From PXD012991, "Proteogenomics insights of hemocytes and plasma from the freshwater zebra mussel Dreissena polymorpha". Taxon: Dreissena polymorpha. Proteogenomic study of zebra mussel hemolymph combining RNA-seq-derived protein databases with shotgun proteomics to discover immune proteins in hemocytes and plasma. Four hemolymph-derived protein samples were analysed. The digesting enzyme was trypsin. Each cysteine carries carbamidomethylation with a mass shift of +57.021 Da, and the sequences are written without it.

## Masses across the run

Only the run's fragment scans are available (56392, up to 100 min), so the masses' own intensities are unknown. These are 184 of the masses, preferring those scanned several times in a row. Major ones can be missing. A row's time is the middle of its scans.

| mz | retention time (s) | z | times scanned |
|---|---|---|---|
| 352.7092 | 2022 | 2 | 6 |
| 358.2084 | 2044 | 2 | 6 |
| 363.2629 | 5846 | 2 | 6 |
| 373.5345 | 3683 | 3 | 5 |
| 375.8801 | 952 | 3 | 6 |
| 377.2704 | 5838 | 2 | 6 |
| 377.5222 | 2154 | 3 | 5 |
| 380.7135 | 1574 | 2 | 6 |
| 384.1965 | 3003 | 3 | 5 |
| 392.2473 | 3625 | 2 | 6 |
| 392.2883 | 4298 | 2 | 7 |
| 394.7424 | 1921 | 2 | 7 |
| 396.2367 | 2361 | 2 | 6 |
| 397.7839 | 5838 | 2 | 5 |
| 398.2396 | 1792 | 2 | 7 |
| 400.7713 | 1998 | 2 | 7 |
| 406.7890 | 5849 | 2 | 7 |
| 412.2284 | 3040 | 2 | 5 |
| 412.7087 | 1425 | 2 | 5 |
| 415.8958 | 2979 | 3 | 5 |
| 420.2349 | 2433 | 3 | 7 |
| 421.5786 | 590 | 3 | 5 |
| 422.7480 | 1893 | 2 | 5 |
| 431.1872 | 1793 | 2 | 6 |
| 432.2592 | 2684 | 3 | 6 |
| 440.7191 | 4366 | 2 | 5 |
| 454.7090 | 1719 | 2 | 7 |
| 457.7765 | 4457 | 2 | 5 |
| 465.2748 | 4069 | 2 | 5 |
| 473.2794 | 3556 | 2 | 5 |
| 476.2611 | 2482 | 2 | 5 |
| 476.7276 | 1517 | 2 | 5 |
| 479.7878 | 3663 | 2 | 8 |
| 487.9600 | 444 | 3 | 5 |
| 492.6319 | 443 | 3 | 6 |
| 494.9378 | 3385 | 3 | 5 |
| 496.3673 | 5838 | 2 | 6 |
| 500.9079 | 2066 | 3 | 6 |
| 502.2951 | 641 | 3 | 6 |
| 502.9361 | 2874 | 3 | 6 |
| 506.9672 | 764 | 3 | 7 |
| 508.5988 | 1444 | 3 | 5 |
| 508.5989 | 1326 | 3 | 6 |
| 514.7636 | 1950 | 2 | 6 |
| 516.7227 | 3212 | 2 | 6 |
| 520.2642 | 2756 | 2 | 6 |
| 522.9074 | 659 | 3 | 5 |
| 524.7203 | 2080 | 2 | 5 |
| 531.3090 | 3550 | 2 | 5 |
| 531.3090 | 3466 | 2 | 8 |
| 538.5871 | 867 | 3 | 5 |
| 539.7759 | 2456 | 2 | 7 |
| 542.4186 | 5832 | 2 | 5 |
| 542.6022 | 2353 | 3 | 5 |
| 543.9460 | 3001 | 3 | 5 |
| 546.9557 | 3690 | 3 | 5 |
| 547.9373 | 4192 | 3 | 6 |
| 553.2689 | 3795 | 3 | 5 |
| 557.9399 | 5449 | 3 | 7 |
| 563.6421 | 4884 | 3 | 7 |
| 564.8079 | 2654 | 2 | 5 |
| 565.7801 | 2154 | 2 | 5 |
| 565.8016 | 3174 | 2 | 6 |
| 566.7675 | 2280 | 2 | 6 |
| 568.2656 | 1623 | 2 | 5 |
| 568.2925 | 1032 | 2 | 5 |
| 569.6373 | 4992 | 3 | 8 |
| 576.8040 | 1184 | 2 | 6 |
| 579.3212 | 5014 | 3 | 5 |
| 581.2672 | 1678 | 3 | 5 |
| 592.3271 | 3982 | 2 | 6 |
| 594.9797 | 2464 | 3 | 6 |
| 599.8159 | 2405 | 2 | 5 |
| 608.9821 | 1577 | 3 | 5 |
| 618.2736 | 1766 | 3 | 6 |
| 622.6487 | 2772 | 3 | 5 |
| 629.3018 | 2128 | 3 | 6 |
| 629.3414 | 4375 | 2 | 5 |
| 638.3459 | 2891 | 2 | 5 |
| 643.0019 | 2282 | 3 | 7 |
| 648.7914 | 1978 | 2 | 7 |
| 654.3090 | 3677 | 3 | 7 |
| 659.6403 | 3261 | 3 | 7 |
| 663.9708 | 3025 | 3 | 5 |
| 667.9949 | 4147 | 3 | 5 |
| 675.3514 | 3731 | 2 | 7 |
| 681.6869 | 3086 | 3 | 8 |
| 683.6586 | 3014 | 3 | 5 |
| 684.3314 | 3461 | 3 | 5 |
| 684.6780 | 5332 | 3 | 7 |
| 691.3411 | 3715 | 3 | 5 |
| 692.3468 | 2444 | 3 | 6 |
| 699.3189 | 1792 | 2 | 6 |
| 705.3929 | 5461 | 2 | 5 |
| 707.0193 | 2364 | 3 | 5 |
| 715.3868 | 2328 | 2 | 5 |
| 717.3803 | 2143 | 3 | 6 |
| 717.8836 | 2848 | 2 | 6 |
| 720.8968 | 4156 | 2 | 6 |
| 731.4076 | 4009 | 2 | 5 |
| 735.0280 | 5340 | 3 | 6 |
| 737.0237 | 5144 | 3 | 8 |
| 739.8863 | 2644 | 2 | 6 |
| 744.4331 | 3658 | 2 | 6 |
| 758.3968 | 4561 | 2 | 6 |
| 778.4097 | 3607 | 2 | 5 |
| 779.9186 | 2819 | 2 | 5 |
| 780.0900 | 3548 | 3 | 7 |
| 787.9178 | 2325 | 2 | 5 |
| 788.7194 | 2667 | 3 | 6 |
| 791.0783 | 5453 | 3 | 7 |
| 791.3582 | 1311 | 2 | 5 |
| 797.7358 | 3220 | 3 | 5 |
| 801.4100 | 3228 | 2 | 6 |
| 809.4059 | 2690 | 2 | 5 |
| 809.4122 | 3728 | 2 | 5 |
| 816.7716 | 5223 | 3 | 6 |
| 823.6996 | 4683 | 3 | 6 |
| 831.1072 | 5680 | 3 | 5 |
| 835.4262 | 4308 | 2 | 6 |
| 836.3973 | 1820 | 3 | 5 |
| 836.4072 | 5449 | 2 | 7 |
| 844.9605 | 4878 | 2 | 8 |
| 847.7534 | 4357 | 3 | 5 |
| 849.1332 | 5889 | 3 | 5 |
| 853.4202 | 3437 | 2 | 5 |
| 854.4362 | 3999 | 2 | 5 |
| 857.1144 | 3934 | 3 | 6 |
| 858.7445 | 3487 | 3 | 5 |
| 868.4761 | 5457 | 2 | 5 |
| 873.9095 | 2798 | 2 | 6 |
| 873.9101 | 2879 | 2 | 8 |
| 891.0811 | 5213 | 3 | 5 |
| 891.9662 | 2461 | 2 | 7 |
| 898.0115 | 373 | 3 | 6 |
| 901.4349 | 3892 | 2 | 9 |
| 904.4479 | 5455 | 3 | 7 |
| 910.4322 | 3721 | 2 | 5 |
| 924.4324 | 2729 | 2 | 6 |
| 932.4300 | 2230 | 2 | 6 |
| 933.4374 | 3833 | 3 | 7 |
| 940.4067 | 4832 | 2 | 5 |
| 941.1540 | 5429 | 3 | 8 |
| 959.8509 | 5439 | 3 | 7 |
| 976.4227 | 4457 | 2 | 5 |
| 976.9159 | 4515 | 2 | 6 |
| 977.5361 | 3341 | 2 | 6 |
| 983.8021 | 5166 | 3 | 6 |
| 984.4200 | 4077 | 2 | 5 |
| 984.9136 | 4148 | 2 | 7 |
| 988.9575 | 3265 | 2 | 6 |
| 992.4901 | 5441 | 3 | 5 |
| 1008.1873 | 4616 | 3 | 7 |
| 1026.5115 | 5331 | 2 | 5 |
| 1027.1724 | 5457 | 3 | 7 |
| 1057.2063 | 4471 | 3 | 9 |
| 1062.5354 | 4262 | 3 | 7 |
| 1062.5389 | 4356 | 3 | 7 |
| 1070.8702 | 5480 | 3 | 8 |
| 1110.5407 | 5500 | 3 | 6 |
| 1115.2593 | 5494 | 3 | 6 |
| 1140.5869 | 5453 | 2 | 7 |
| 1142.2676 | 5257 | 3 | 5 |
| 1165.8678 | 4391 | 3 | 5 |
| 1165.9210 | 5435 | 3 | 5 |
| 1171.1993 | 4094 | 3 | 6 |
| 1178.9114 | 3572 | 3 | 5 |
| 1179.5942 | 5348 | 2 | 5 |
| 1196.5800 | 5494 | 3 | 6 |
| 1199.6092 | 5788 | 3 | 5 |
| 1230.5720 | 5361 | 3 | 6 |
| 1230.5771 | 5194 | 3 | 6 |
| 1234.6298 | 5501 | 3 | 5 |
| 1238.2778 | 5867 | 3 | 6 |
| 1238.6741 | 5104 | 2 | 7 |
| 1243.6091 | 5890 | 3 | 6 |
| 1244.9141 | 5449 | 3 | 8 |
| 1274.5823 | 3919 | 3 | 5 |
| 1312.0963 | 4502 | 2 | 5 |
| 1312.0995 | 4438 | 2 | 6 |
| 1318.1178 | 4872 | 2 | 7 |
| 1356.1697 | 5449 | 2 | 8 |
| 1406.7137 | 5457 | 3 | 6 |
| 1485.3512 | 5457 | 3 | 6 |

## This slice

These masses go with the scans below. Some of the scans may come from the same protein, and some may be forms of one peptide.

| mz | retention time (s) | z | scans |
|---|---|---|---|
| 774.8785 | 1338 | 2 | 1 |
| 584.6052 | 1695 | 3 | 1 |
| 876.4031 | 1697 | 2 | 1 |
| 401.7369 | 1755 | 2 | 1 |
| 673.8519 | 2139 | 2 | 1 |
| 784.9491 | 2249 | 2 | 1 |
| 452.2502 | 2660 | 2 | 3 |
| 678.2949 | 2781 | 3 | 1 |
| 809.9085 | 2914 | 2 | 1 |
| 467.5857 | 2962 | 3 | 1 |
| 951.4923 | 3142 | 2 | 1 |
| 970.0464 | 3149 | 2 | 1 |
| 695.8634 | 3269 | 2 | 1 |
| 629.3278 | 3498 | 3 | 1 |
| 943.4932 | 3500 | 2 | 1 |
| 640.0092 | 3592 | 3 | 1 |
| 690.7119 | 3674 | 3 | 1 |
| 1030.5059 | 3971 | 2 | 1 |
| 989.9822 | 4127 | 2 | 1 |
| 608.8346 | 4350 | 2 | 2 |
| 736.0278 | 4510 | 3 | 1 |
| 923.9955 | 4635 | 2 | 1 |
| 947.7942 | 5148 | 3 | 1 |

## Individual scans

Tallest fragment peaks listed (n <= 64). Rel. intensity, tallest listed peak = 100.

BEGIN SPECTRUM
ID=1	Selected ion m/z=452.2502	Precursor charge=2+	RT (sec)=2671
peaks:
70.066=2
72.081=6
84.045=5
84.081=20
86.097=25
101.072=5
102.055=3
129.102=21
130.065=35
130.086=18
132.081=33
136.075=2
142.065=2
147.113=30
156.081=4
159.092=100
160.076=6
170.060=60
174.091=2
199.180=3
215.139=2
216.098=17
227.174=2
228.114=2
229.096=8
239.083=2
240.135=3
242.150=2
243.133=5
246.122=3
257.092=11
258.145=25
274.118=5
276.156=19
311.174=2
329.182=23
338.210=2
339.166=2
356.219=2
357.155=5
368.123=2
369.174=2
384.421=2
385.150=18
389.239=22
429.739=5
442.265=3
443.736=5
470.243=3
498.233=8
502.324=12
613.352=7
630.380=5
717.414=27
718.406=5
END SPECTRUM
Assignment: WSQLLEK (prob. 99%)
From: Isocitrate dehydrogenase [NADP] (DPMN_020982, A0A9D4NM55)
Interpreted peaks:
ion	m/z
imm. E-H2O	84.045
imm. K-NH3	84.081
imm. L/I	86.097
imm. Q	101.072
imm. E	102.055
y1-H2O	129.102
y1-NH3	130.086
y1	147.113
imm. W	159.092
internal LL-CO	199.180
internal LE-CO	215.139
internal SQ	216.098
internal LL	227.174
internal QL	242.150
internal LE	243.133
a2	246.122
y2-H2O	258.145
b2	274.118
y2	276.156
internal SQL	329.182
internal LLE-H2O	338.210
internal LLE	356.219
b3-NH3	385.150
y3	389.239
internal SQLL	442.265
prec-NH3^2	443.736
b4-NH3	498.233
y4	502.324
y5-NH3	613.352
y5	630.380
y6	717.414

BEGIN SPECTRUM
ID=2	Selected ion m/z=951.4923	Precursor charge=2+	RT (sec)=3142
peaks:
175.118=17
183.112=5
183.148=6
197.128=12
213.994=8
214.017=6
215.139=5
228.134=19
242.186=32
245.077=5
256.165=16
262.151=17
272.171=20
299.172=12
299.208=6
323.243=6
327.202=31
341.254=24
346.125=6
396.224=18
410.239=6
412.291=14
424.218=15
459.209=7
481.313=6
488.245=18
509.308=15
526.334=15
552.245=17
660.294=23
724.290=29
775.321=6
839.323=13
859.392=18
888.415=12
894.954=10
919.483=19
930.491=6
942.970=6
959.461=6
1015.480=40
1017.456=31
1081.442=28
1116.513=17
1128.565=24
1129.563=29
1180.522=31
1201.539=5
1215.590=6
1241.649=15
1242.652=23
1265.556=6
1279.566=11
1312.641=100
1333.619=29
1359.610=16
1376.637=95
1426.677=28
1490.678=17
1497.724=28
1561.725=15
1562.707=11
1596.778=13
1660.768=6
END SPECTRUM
Assignment: IKVANPVVELDGDEM(ox)TR (prob. 90%)
From: Isocitrate dehydrogenase [NADP] (DPMN_020982, A0A9D4NM55)
Interpreted peaks:
ion	m/z
y1	175.118
b2	242.186
internal KVA	299.208
b3-H2O	323.243
b3	341.254
internal NPVV	410.239
b4	412.291
y4-CH4SO	488.245
b5-NH3	509.308
b5	526.334
y4	552.245
y6-CH4SO	660.294
y6	724.290
y7-CH4SO	775.321
y7	839.323
y16^2	894.954
prec-CH4SO^2	919.483
prec-NH3^2	942.970
y9	1081.442
y10-CH4SO	1116.513
y10	1180.522
y11-CH4SO	1215.590
y11	1279.566
y12-CH4SO	1312.641
y12-NH3	1359.610
y12	1376.637
y13-CH4SO	1426.677
y13	1490.678
y14-CH4SO	1497.724
y14	1561.725
y15-CH4SO	1596.778
y15	1660.768

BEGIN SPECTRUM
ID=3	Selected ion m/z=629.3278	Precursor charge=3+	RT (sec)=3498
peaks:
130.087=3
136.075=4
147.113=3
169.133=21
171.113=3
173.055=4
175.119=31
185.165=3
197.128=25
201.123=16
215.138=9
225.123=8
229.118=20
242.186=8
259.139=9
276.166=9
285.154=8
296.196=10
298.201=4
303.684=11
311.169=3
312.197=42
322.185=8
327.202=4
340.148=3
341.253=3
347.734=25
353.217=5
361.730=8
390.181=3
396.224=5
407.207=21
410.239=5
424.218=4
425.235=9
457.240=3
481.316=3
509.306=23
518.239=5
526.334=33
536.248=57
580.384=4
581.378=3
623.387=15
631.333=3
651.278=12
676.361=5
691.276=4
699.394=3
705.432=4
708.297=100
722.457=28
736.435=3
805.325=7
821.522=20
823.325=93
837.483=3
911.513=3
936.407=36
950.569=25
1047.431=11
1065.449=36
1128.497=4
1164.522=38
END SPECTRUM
Relative to scan 2, the neutral mass is about 16.01 Da lighter. The peaks in common include scan 2's b2, b3, b5 and y1. Moved by the same mass: that scan's y4 to 536.248, y6 to 708.297, y7 to 823.325, y9 to 1065.449, y10 to 1164.522.
Assignment: IKVANPVVELDGDEMTR (prob. 99%)
From: Isocitrate dehydrogenase [NADP] (DPMN_020982, A0A9D4NM55)
Interpreted peaks:
ion	m/z
internal PV-CO	169.133
internal VA	171.113
internal DG	173.055
y1	175.119
internal PV	197.128
internal VE-CO	201.123
internal VE	229.118
b2	242.186
y2-NH3	259.139
y2	276.166
internal VAN	285.154
internal PVV	296.196
b6-NH3^2	303.684
internal NPV	311.169
b6^2	312.197
b3	341.253
b7-NH3^2	353.217
b7^2	361.730
y3-NH3	390.181
y3	407.207
internal NPVV	410.239
b5-NH3	509.306
y4-H2O	518.239
b5	526.334
y4	536.248
b6	623.387
y5	651.278
y6-NH3	691.276
b7-NH3	705.432
y6	708.297
b7	722.457
b8	821.522
y7	823.325
y8	936.407
b9	950.569
y9-H2O	1047.431
y9	1065.449
y10	1164.522

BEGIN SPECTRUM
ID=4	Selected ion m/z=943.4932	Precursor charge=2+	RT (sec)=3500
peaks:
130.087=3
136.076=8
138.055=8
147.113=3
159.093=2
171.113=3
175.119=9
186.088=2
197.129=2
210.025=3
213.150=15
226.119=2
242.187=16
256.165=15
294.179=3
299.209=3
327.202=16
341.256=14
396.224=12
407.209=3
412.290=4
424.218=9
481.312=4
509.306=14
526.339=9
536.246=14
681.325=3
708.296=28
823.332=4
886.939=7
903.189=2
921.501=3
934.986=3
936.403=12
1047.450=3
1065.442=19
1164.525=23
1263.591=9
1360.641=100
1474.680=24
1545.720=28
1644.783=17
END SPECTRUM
Same neutral mass as scan 3, in a different charge state and at about the same time. The peaks in common include scan 3's y1, y3, y4, y6, y7, y8, y9 and y10.
Assignment: IKVANPVVELDGDEMTR (prob. 90%)
From: Isocitrate dehydrogenase [NADP] (DPMN_020982, A0A9D4NM55)
Interpreted peaks:
ion	m/z
internal VA	171.113
y1	175.119
internal AN	186.088
internal PV	197.129
b2	242.187
internal KVA	299.209
b3	341.256
y3	407.209
b4	412.290
b5-NH3	509.306
b5	526.339
y4	536.246
y6	708.296
y7	823.332
y16^2	886.939
prec-NH3^2	934.986
y8	936.403
y9-H2O	1047.450
y9	1065.442
y10	1164.525
y11	1263.591
y12	1360.641
y13	1474.680
y14	1545.720
y15	1644.783

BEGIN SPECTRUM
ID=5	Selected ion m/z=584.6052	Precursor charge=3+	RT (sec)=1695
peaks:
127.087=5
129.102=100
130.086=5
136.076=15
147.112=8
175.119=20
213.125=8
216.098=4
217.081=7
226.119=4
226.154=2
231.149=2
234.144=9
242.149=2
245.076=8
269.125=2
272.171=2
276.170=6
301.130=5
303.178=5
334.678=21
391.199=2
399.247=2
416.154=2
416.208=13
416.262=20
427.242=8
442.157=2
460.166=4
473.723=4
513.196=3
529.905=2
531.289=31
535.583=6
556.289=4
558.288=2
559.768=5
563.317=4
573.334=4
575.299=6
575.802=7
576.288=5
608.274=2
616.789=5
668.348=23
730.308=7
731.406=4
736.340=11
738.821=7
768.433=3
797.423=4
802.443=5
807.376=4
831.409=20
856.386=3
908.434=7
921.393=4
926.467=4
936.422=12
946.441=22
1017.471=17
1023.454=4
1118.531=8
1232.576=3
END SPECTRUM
Assignment: FKDENTADYHDLQR (prob. 99%)
From: Uncharacterized protein (DPMN_116263, A0A9D4QTE2)
Interpreted peaks:
ion	m/z
imm. Y	136.076
y1	175.119
internal NT	216.098
internal DE-CO	217.081
internal LQ	242.149
internal DE	245.076
b2	276.170
internal YH	301.130
y2	303.178
y5^2	334.678
b3	391.199
internal DYH	416.154
y6^2	416.208
y3	416.262
internal DENT	460.166
y7^2	473.723
y4	531.289
y13^3	535.583
y9^2	559.768
y10-NH3^2	608.274
y10^2	616.789
y5	668.348
y12-NH3^2	730.308
y12^2	738.821
y6	831.409
b8	921.393
y7	946.441
y8	1017.471
y9	1118.531
y10	1232.576
Likely interfering peptide: RFPGYDAESK (2+, m/z 585.28): y1 147.112, y2 234.144, b6 736.340, b7 807.376, b8 936.422, b9 1023.454

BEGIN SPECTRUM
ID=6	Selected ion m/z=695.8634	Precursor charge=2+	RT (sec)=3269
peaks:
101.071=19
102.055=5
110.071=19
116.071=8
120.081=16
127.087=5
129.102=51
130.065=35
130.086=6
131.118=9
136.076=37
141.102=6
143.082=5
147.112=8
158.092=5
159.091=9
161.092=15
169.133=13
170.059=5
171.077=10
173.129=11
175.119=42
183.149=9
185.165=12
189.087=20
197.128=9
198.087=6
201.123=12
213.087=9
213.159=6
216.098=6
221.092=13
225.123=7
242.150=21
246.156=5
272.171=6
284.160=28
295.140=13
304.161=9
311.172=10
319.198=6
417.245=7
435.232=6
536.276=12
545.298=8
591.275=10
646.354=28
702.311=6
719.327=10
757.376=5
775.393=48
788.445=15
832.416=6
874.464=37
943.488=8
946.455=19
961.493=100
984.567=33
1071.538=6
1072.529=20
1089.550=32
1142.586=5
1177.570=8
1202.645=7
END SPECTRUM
Assignment: TSLQSVETQLER (prob. 99%)
From: Huntingtin interacting protein 1 (DPMN_011321, A0A9D4N3U3)
Interpreted peaks:
ion	m/z
imm. Q	101.071
imm. E	102.055
y1-NH3	158.092
a2	161.092
b2-H2O	171.077
internal SL-CO	173.129
y1	175.119
b2	189.087
internal QS-H2O	198.087
internal SL	201.123
internal QS	216.098
internal LQ	242.150
b3-H2O	284.160
y2	304.161
y3	417.245
y9-H2O^2	536.276
y5	646.354
y6-H2O	757.376
y6	775.393
y7	874.464
y8-H2O	943.488
y8	961.493
y9-H2O	1071.538
y9-NH3	1072.529
y9	1089.550
y10	1202.645

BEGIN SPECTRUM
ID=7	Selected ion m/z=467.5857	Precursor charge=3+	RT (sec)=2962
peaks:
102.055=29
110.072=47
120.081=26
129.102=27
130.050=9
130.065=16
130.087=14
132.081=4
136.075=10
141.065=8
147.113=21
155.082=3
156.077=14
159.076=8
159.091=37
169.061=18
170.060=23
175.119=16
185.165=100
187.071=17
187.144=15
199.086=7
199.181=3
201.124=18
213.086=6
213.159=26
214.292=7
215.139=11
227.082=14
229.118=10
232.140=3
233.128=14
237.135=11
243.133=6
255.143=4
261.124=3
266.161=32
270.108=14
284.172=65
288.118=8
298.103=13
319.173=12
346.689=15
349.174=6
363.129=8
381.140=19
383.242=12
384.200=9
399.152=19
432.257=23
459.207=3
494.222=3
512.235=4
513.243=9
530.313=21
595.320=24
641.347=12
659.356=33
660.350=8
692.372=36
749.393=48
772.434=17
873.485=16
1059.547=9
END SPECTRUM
Assignment: LVEGETLEFVHK (prob. 99%)
From: Splicing factor 3B subunit 3 (DPMN_172961, A0A9D4IF30)
Interpreted peaks:
ion	m/z
imm. E	102.055
imm. H	110.072
imm. F	120.081
y1-H2O	129.102
y1-NH3	130.087
y1	147.113
a2	185.165
b2	213.159
y2-H2O	266.161
internal GET-H2O	270.108
y2	284.172
internal GET	288.118
y3	383.242
internal FVH	384.200
internal EFVH	513.243
y4	530.313
y5-H2O	641.347
y5	659.356
y6	772.434
y7	873.485
y9	1059.547

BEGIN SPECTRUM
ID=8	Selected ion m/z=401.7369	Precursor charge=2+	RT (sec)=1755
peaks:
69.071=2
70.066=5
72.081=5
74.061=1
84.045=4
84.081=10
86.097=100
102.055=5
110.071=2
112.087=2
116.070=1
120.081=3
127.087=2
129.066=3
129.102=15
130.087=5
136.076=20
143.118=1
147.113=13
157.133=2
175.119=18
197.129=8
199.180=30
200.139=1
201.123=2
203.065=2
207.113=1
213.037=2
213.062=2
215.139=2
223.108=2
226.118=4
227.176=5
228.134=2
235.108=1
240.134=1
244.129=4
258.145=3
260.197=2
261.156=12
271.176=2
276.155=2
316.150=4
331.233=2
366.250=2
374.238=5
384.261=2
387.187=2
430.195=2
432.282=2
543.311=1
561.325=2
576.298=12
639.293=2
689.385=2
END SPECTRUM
Assignment: no peptide assigned

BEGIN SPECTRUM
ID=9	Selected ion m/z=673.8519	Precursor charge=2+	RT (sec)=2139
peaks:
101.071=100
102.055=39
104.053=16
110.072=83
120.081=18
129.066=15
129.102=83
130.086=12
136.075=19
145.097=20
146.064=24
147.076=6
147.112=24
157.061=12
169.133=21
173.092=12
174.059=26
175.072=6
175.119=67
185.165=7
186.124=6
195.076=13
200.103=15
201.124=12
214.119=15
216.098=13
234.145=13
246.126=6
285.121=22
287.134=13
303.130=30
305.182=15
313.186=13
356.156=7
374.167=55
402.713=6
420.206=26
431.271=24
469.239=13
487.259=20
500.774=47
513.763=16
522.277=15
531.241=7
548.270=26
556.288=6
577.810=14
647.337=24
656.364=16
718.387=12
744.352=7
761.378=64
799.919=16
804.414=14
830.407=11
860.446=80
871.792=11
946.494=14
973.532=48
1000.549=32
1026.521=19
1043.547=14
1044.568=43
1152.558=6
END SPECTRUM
Assignment: SSQALVNVQDASK (prob. 99%)
From: Huntingtin interacting protein 1 (DPMN_011321, A0A9D4N3U3)
Interpreted peaks:
ion	m/z
imm. Q	101.071
y1-H2O	129.102
y1-NH3	130.086
a2	147.076
y1	147.112
b2-H2O	157.061
b2	175.072
y2	234.145
b3-H2O	285.121
internal SQA	287.134
b3	303.130
y3	305.182
internal QAL	313.186
b4-H2O	356.156
b4	374.167
y4	420.206
b5-H2O	469.239
y5-NH3	531.241
y5	548.270
y11-H2O^2	577.810
y6	647.337
y7-NH3	744.352
y7	761.378
y8	860.446
y9	973.532
y10	1044.568

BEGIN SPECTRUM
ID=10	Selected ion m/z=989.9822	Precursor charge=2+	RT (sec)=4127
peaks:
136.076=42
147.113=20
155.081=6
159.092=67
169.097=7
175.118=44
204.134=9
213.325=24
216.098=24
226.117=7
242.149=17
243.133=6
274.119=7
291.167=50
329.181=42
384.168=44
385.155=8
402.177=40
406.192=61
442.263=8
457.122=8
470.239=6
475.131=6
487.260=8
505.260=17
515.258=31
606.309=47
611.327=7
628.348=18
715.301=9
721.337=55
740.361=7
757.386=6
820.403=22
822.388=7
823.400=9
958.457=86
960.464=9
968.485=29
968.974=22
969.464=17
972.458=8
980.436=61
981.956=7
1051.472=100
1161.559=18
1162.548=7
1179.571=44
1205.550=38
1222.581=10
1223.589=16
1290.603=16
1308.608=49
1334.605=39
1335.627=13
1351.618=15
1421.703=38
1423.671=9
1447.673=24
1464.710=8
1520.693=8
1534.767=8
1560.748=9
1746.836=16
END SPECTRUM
Against scan 1, the neutral mass is about 1075.46 Da heavier. Recurring here: that scan's b2 and y1. Shifted by that mass: that scan's y2 to 1351.618 (y12 here), y3 to 1464.710 (y13 here).
Assignment: WSQLLEK(carb)ACVDTVDSGK (prob. 90%)
From: Isocitrate dehydrogenase [NADP] (DPMN_020982, A0A9D4NM55)
Interpreted peaks:
ion	m/z
y1	147.113
imm. W	159.092
y2	204.134
internal SQ	216.098
internal QL	242.149
internal LE	243.133
b2	274.119
y3	291.167
internal SQL	329.181
b3-H2O	384.168
b3-NH3	385.155
b3	402.177
y4	406.192
internal SQLL	442.263
y5	505.260
b4	515.258
y6	606.309
b5	628.348
y7	721.337
b6-NH3	740.361
b6	757.386
y8	820.403
y9	980.436
y10	1051.472
y11-NH3	1205.550
y11	1222.581
y12	1351.618
y13-NH3	1447.673
y13	1464.710
y14-NH3	1560.748

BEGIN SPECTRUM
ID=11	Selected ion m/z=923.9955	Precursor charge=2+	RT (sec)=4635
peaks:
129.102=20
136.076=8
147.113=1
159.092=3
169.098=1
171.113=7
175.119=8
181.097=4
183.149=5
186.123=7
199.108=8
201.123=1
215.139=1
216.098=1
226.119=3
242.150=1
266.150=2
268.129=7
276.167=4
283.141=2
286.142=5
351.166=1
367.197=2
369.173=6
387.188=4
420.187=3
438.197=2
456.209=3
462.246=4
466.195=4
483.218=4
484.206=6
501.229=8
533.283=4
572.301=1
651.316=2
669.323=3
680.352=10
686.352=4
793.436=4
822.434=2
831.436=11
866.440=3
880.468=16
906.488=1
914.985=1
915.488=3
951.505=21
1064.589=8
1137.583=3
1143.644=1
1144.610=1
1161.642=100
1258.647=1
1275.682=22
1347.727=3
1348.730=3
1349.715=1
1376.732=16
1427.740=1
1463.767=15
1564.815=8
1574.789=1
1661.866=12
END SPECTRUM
Assignment: GKPTSTNPIASIFAWTR (prob. 99%)
From: Isocitrate dehydrogenase [NADP] (DPMN_020982, A0A9D4NM55)
Interpreted peaks:
ion	m/z
imm. W	159.092
b2-NH3	169.098
internal PT-CO	171.113
y1	175.119
internal PT-H2O	181.097
b2	186.123
internal PT	199.108
internal SI	201.123
internal TN	216.098
b3-NH3	266.150
internal PTS-H2O	268.129
y2	276.167
internal PTS	286.142
b4-NH3	367.197
internal PTST	387.188
y3	462.246
internal PTSTN	501.229
y4	533.283
b6	572.301
b7-NH3	669.323
y5	680.352
b7	686.352
y6	793.436
y15-H2O^2	822.434
y15^2	831.436
y7	880.468
prec-H2O^2	914.985
prec-NH3^2	915.488
y8	951.505
y9	1064.589
y10-NH3	1144.610
y10	1161.642
y11	1275.682
y12	1376.732
y13	1463.767
y14	1564.815
y15	1661.866
Likely interfering peptide: VVYAVNPNAHGLLAPITGISSVPSFSR (3+, m/z 922.84): y8 866.440, y11 1137.583, y13 1347.727, b13 1348.730

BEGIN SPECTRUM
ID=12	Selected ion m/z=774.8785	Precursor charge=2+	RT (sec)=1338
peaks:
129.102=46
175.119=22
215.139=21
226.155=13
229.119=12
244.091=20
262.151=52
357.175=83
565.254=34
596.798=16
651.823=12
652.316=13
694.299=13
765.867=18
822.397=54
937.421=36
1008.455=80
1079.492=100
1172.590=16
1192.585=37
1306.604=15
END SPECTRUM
Assignment: LDQLAADKESSESR (prob. 99%)
From: Huntingtin interacting protein 1 (DPMN_011321, A0A9D4N3U3)
Interpreted peaks:
ion	m/z
y1	175.119
b2	229.119
internal DQ	244.091
y2	262.151
b3	357.175
y5	565.254
y11^2	596.798
y12-H2O^2	651.823
y12-NH3^2	652.316
y6	694.299
prec-H2O^2	765.867
y7	822.397
y8	937.421
y9	1008.455
y10	1079.492
y11	1192.585

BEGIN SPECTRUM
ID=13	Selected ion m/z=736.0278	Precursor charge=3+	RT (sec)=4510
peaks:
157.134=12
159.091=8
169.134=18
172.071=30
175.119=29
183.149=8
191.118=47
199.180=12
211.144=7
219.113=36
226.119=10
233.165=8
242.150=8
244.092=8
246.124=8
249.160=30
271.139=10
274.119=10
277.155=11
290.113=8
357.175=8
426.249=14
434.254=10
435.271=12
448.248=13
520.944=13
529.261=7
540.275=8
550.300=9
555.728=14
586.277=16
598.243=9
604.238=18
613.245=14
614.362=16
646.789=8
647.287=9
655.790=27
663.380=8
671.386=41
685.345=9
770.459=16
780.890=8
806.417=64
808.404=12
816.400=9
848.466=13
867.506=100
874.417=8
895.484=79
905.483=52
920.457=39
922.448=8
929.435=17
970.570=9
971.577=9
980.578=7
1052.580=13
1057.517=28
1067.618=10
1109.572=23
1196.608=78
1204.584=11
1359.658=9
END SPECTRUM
Assignment: AFIQDALDQFHNPNFTTAR (prob. 99%)
From: Huntingtin interacting protein 1 (DPMN_011321, A0A9D4N3U3)
Interpreted peaks:
ion	m/z
y1	175.119
a2	191.118
b2	219.113
internal IQD	357.175
y4	448.248
y9^2	529.261
y7	806.417
y14^2	816.400
y8	920.457
y16-NH3^2	929.435
y9	1057.517
y10	1204.584
Likely interfering peptide: IYSGFGGQIDFIR (2+, m/z 736.88): b2 277.155, y3 435.271, y4 550.300, y5 663.380, y7 848.466, y8 905.483, y10 1109.572, y11 1196.608

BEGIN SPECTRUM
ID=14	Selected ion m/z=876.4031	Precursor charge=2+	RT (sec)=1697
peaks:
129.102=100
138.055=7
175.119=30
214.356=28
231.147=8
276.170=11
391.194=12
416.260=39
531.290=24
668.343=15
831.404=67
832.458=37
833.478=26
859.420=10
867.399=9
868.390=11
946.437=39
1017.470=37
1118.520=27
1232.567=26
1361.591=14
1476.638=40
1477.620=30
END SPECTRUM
The same neutral mass as scan 5, at another charge and at about the same time. Recurring here: that scan's y3, y4, y5, y6, y7, y8, y9 and y10.
Assignment: FKDENTADYHDLQR (prob. 99%)
From: Uncharacterized protein (DPMN_116263, A0A9D4QTE2)
Interpreted peaks:
ion	m/z
y1	175.119
b2	276.170
b3	391.194
y3	416.260
y4	531.290
y5	668.343
y6	831.404
prec-H2O^2	867.399
y7	946.437
y8	1017.470
y9	1118.520
y10	1232.567
y11	1361.591
y12	1476.638

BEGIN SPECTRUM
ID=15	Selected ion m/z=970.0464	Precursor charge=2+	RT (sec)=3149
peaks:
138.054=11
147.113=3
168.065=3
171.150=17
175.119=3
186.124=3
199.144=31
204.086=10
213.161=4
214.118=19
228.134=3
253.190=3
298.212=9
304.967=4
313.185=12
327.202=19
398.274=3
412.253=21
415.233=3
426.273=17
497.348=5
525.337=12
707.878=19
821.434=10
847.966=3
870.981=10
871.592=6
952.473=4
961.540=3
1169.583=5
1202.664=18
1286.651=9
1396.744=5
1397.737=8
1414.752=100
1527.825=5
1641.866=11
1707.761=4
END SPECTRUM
Assignment: VVVNLPDSEDKIRVEVK (prob. 90%)
From: Uncharacterized protein (DPMN_116263, A0A9D4QTE2)
Interpreted peaks:
ion	m/z
y1	147.113
a2	171.150
internal VN-CO	186.124
b2	199.144
internal VN	214.118
internal NL	228.134
b3	298.212
internal VVN	313.185
internal VNL	327.202
b4	412.253
internal VVNL	426.273
b5	525.337
y12^2	707.878
y14^2	821.434
y15^2	870.981
prec-NH3^2	961.540
y10	1202.664
y12-H2O	1396.744
y12-NH3	1397.737
y12	1414.752
y13	1527.825
y14	1641.866

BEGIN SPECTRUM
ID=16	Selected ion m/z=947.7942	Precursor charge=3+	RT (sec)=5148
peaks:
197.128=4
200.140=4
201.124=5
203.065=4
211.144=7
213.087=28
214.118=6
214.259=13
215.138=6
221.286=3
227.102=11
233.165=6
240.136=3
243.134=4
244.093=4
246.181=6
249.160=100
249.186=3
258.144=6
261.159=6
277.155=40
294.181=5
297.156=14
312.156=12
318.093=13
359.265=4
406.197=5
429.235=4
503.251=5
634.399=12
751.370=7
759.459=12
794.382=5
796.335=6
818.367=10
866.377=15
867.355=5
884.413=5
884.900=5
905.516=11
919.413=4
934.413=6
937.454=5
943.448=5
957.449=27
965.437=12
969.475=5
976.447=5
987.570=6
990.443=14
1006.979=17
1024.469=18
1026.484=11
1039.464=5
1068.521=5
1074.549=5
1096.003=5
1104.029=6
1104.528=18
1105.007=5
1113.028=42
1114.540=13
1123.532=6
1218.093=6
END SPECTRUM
Assignment: not identified

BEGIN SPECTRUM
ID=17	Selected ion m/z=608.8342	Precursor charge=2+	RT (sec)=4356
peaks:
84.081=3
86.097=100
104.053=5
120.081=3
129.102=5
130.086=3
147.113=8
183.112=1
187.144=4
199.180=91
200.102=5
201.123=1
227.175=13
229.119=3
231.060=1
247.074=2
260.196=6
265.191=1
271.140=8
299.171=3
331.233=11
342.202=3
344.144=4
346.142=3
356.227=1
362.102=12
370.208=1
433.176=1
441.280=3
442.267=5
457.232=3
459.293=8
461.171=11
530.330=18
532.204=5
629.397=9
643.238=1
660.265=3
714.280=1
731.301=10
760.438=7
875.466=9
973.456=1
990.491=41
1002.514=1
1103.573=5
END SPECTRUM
Assignment: LIDDMVAQALK (prob. 99%)
From: Isocitrate dehydrogenase [NADP] (DPMN_020982, A0A9D4NM55)
Interpreted peaks:
ion	m/z
imm. K-NH3	84.081
imm. L/I	86.097
imm. M	104.053
y1-H2O	129.102
y1-NH3	130.086
y1	147.113
a2	199.180
internal AQ	200.102
internal ID-CO	201.123
b2	227.175
internal ID	229.119
internal DD	231.060
internal DM	247.074
y2	260.196
internal AQA	271.140
internal VAQ	299.171
y3	331.233
b3	342.202
internal IDD	344.144
internal DMV	346.142
internal DDM	362.102
internal VAQA	370.208
y4-H2O	441.280
y4-NH3	442.267
b4	457.232
y4	459.293
internal DDMV	461.171
y5	530.330
y6	629.397
y7	760.438
y8	875.466
y9-NH3	973.456
y9	990.491
y10	1103.573

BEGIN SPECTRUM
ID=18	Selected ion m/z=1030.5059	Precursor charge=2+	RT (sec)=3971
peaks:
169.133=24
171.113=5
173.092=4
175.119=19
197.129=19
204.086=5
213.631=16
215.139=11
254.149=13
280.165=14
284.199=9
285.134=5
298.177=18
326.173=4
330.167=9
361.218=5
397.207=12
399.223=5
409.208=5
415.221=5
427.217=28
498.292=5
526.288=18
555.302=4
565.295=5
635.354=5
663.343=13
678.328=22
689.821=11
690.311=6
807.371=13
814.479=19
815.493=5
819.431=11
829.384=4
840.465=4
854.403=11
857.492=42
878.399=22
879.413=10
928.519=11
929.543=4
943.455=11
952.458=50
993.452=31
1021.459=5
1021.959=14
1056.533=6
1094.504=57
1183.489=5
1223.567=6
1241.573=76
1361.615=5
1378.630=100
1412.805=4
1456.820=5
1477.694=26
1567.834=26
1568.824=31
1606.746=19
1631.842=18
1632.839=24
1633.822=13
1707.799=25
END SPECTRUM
Assignment: GVPVTEVHFTWENQNFR (prob. 99%)
From: Uncharacterized protein (DPMN_023267, A0A9D4R9R3)
Interpreted peaks:
ion	m/z
internal VP-CO	169.133
y1	175.119
internal VP	197.129
b3	254.149
internal PVT-H2O	280.165
internal HF	285.134
internal PVT	298.177
internal VTE	330.167
internal PVTE	427.217
internal PVTEV	526.288
b6-H2O	565.295
internal PVTEVH	663.343
y5	678.328
y10^2	689.821
y6	807.371
b8	819.431
y13^2	854.403
b16^2	943.455
y15^2	952.458
y7	993.452
y8	1094.504
y9-H2O	1223.567
y9	1241.573
y10-NH3	1361.615
y10	1378.630
y11	1477.694
y12	1606.746
y13	1707.799

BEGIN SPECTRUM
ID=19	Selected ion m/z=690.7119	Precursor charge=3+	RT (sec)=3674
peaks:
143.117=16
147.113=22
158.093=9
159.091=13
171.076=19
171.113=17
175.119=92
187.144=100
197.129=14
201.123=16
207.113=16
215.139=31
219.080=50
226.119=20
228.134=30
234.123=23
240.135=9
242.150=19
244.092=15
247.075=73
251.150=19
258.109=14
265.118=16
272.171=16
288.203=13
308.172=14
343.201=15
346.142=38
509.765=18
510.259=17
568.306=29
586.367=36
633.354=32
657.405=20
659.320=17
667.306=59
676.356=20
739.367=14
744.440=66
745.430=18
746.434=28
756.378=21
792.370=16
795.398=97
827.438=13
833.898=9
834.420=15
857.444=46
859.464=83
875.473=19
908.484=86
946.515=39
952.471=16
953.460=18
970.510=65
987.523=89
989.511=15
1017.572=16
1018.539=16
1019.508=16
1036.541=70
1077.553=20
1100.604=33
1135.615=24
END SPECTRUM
Assignment: TLQEKEQIIQDSAAQLVR (prob. 99%)
From: Huntingtin interacting protein 1 (DPMN_011321, A0A9D4N3U3)
Interpreted peaks:
ion	m/z
y1-NH3	158.093
y1	175.119
a2	187.144
b2-H2O	197.129
b2	215.139
b3	343.201
y5	586.367
y6	657.405
y7	744.440
b7	857.444
y8	859.464
b8	970.510
y9	987.523
y10	1100.604

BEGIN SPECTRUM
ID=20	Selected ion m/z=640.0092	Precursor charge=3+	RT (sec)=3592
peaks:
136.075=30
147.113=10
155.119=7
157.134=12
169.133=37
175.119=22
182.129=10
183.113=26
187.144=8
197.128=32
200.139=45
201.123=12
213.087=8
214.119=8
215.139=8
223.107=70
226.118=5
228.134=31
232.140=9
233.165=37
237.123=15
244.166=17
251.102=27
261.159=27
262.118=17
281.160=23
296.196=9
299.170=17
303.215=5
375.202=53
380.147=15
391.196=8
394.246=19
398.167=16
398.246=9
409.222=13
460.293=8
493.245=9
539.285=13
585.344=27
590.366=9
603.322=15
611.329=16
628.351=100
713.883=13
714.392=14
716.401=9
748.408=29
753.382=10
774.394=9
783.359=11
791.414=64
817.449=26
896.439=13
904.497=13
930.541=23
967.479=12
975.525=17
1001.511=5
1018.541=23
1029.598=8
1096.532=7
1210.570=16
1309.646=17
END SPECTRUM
Assignment: no reliable match

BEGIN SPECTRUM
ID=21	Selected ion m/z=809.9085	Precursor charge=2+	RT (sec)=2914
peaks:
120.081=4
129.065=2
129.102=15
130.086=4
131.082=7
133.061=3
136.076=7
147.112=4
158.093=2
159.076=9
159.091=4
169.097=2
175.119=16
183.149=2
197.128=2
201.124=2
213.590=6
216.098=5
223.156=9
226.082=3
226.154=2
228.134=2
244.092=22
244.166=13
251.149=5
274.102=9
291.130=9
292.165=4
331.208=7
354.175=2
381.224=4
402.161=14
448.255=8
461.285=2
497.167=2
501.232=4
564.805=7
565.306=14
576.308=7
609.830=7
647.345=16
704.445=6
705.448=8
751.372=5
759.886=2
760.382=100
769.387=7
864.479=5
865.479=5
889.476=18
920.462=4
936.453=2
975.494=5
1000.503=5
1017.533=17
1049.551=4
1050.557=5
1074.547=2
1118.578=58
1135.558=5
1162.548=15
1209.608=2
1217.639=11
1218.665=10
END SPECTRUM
Assignment: SADQVTQELAQTTAR (prob. 99%)
From: Huntingtin interacting protein 1 (DPMN_011321, A0A9D4N3U3)
Interpreted peaks:
ion	m/z
a2	131.082
y1-NH3	158.093
b2	159.076
y1	175.119
b3	274.102
b4	402.161
y4	448.255
b5	501.232
y5	576.308
y6	647.345
y8	889.476
y9-NH3	1000.503
y9	1017.533
y10	1118.578
y11	1217.639

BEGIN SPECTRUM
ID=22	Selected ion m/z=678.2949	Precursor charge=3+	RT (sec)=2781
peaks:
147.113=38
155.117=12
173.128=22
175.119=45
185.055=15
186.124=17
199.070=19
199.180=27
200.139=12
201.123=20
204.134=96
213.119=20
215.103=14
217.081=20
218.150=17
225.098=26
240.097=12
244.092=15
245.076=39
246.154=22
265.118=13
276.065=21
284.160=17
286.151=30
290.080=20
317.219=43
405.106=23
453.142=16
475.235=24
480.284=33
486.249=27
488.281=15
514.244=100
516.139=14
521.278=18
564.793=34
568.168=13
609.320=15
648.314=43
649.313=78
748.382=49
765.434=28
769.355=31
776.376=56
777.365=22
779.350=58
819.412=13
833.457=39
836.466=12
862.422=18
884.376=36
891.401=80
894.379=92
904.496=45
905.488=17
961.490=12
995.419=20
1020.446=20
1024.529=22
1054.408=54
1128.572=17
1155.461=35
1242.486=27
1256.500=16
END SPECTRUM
Assignment: REPM(ox)FVDEQDCEYLGK as its M+1 isotope (prob. 90%); REPM(ox)FVDEQ(deam)DCEYLGK (prob. 5%)
From: Uncharacterized protein (DPMN_116263, A0A9D4QTE2)
Interpreted peaks, assuming the first:
ion	m/z
y1	147.113
y2-H2O	186.124
y2	204.134
b2	286.151
y3	317.219
internal DCE	405.106
internal CEY	453.142
y4	480.284
internal DCEY	568.168
y5	609.320
a6	748.382
y6	769.355
b6	776.376
y7	884.376
b7	891.401
y8-NH3	995.419
b8	1020.446
y10	1256.500

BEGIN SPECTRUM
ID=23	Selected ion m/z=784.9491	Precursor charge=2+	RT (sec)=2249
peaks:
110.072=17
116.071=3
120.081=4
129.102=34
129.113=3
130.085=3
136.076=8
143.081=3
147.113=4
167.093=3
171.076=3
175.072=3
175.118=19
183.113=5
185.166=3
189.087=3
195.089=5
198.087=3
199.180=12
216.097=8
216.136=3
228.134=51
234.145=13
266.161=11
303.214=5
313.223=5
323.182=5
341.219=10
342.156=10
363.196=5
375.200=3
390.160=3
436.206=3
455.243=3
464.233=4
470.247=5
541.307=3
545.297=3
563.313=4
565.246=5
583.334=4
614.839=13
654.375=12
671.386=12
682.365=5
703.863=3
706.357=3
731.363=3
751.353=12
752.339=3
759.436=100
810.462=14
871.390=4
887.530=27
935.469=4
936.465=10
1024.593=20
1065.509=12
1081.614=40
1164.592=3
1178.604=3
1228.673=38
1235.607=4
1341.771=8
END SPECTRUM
Assignment: GAVIFGHKPVSITSR (prob. 99%)
From: Uncharacterized protein (DPMN_116263, A0A9D4QTE2)
Interpreted peaks:
ion	m/z
imm. H	110.072
imm. F	120.081
imm. R	129.113
internal GH-CO	167.093
internal TS-H2O	171.076
y1	175.118
internal TS	189.087
internal GH	195.089
b3	228.134
internal HK	266.161
a4	313.223
internal GHK	323.182
b4	341.219
internal FGH	342.156
y3	363.196
internal IFGH	455.243
internal FGHK	470.247
y10^2	541.307
b6	545.297
y5	563.313
y11^2	614.839
b13^2	654.375
y12^2	671.386
b7	682.365
y7	759.436
b8	810.462
y8	887.530
y9	1024.593
y10	1081.614
y11	1228.673
y12	1341.771

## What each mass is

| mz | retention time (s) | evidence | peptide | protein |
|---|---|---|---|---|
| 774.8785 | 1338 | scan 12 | LDQLAADKESSESR | Huntingtin interacting protein 1 (A0A9D4N3U3) |
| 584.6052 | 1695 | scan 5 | FKDENTADYHDLQR | Uncharacterized protein (A0A9D4QTE2) |
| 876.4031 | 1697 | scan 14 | FKDENTADYHDLQR | Uncharacterized protein (A0A9D4QTE2) |
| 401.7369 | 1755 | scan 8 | no label | - |
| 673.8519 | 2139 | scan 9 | SSQALVNVQDASK | Huntingtin interacting protein 1 (A0A9D4N3U3) |
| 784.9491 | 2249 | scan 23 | GAVIFGHKPVSITSR | Uncharacterized protein (A0A9D4QTE2) |
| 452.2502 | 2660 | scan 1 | WSQLLEK | Isocitrate dehydrogenase [NADP] (A0A9D4NM55) |
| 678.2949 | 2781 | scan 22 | REPM(ox)FVDEQDCEYLGK as its M+1 isotope | Uncharacterized protein (A0A9D4QTE2) |
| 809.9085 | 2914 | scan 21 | SADQVTQELAQTTAR | Huntingtin interacting protein 1 (A0A9D4N3U3) |
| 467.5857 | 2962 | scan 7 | LVEGETLEFVHK | Splicing factor 3B subunit 3 (A0A9D4IF30) |
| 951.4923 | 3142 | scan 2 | IKVANPVVELDGDEM(ox)TR | Isocitrate dehydrogenase [NADP] (A0A9D4NM55) |
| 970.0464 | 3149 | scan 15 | VVVNLPDSEDKIRVEVK | Uncharacterized protein (A0A9D4QTE2) |
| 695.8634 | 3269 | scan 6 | TSLQSVETQLER | Huntingtin interacting protein 1 (A0A9D4N3U3) |
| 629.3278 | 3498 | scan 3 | IKVANPVVELDGDEMTR | Isocitrate dehydrogenase [NADP] (A0A9D4NM55) |
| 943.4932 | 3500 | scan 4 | IKVANPVVELDGDEMTR | Isocitrate dehydrogenase [NADP] (A0A9D4NM55) |
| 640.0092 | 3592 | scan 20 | no label | - |
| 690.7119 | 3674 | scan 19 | TLQEKEQIIQDSAAQLVR | Huntingtin interacting protein 1 (A0A9D4N3U3) |
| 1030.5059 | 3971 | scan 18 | GVPVTEVHFTWENQNFR | Uncharacterized protein (A0A9D4R9R3) |
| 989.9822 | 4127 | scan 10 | WSQLLEK(carb)ACVDTVDSGK | Isocitrate dehydrogenase [NADP] (A0A9D4NM55) |
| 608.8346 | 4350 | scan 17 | LIDDMVAQALK | Isocitrate dehydrogenase [NADP] (A0A9D4NM55) |
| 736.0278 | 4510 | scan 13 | AFIQDALDQFHNPNFTTAR | Huntingtin interacting protein 1 (A0A9D4N3U3) |
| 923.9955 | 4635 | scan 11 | GKPTSTNPIASIFAWTR | Isocitrate dehydrogenase [NADP] (A0A9D4NM55) |
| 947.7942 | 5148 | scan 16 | no label | - |

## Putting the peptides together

- Scans 1, 2, 3, 4, 10, 11 and 17: 5 peptides of Isocitrate dehydrogenase [NADP] (DPMN_020982, A0A9D4NM55). These scans cover residues 42-58, 287-297, 359-375 and 392-408 of its 448 residues.
- Scans 5, 14, 15, 22 and 23: 4 peptides of Uncharacterized protein (DPMN_116263, A0A9D4QTE2). These scans cover residues 42-55, 187-201 and 278-310 of its 338 residues.
- Scans 6, 9, 12, 13, 19 and 21: 6 peptides of Huntingtin interacting protein 1 (DPMN_011321, A0A9D4N3U3). These scans cover residues 483-500, 515-529, 578-589, 662-675, 697-715 and 992-1004 of its 1089 residues.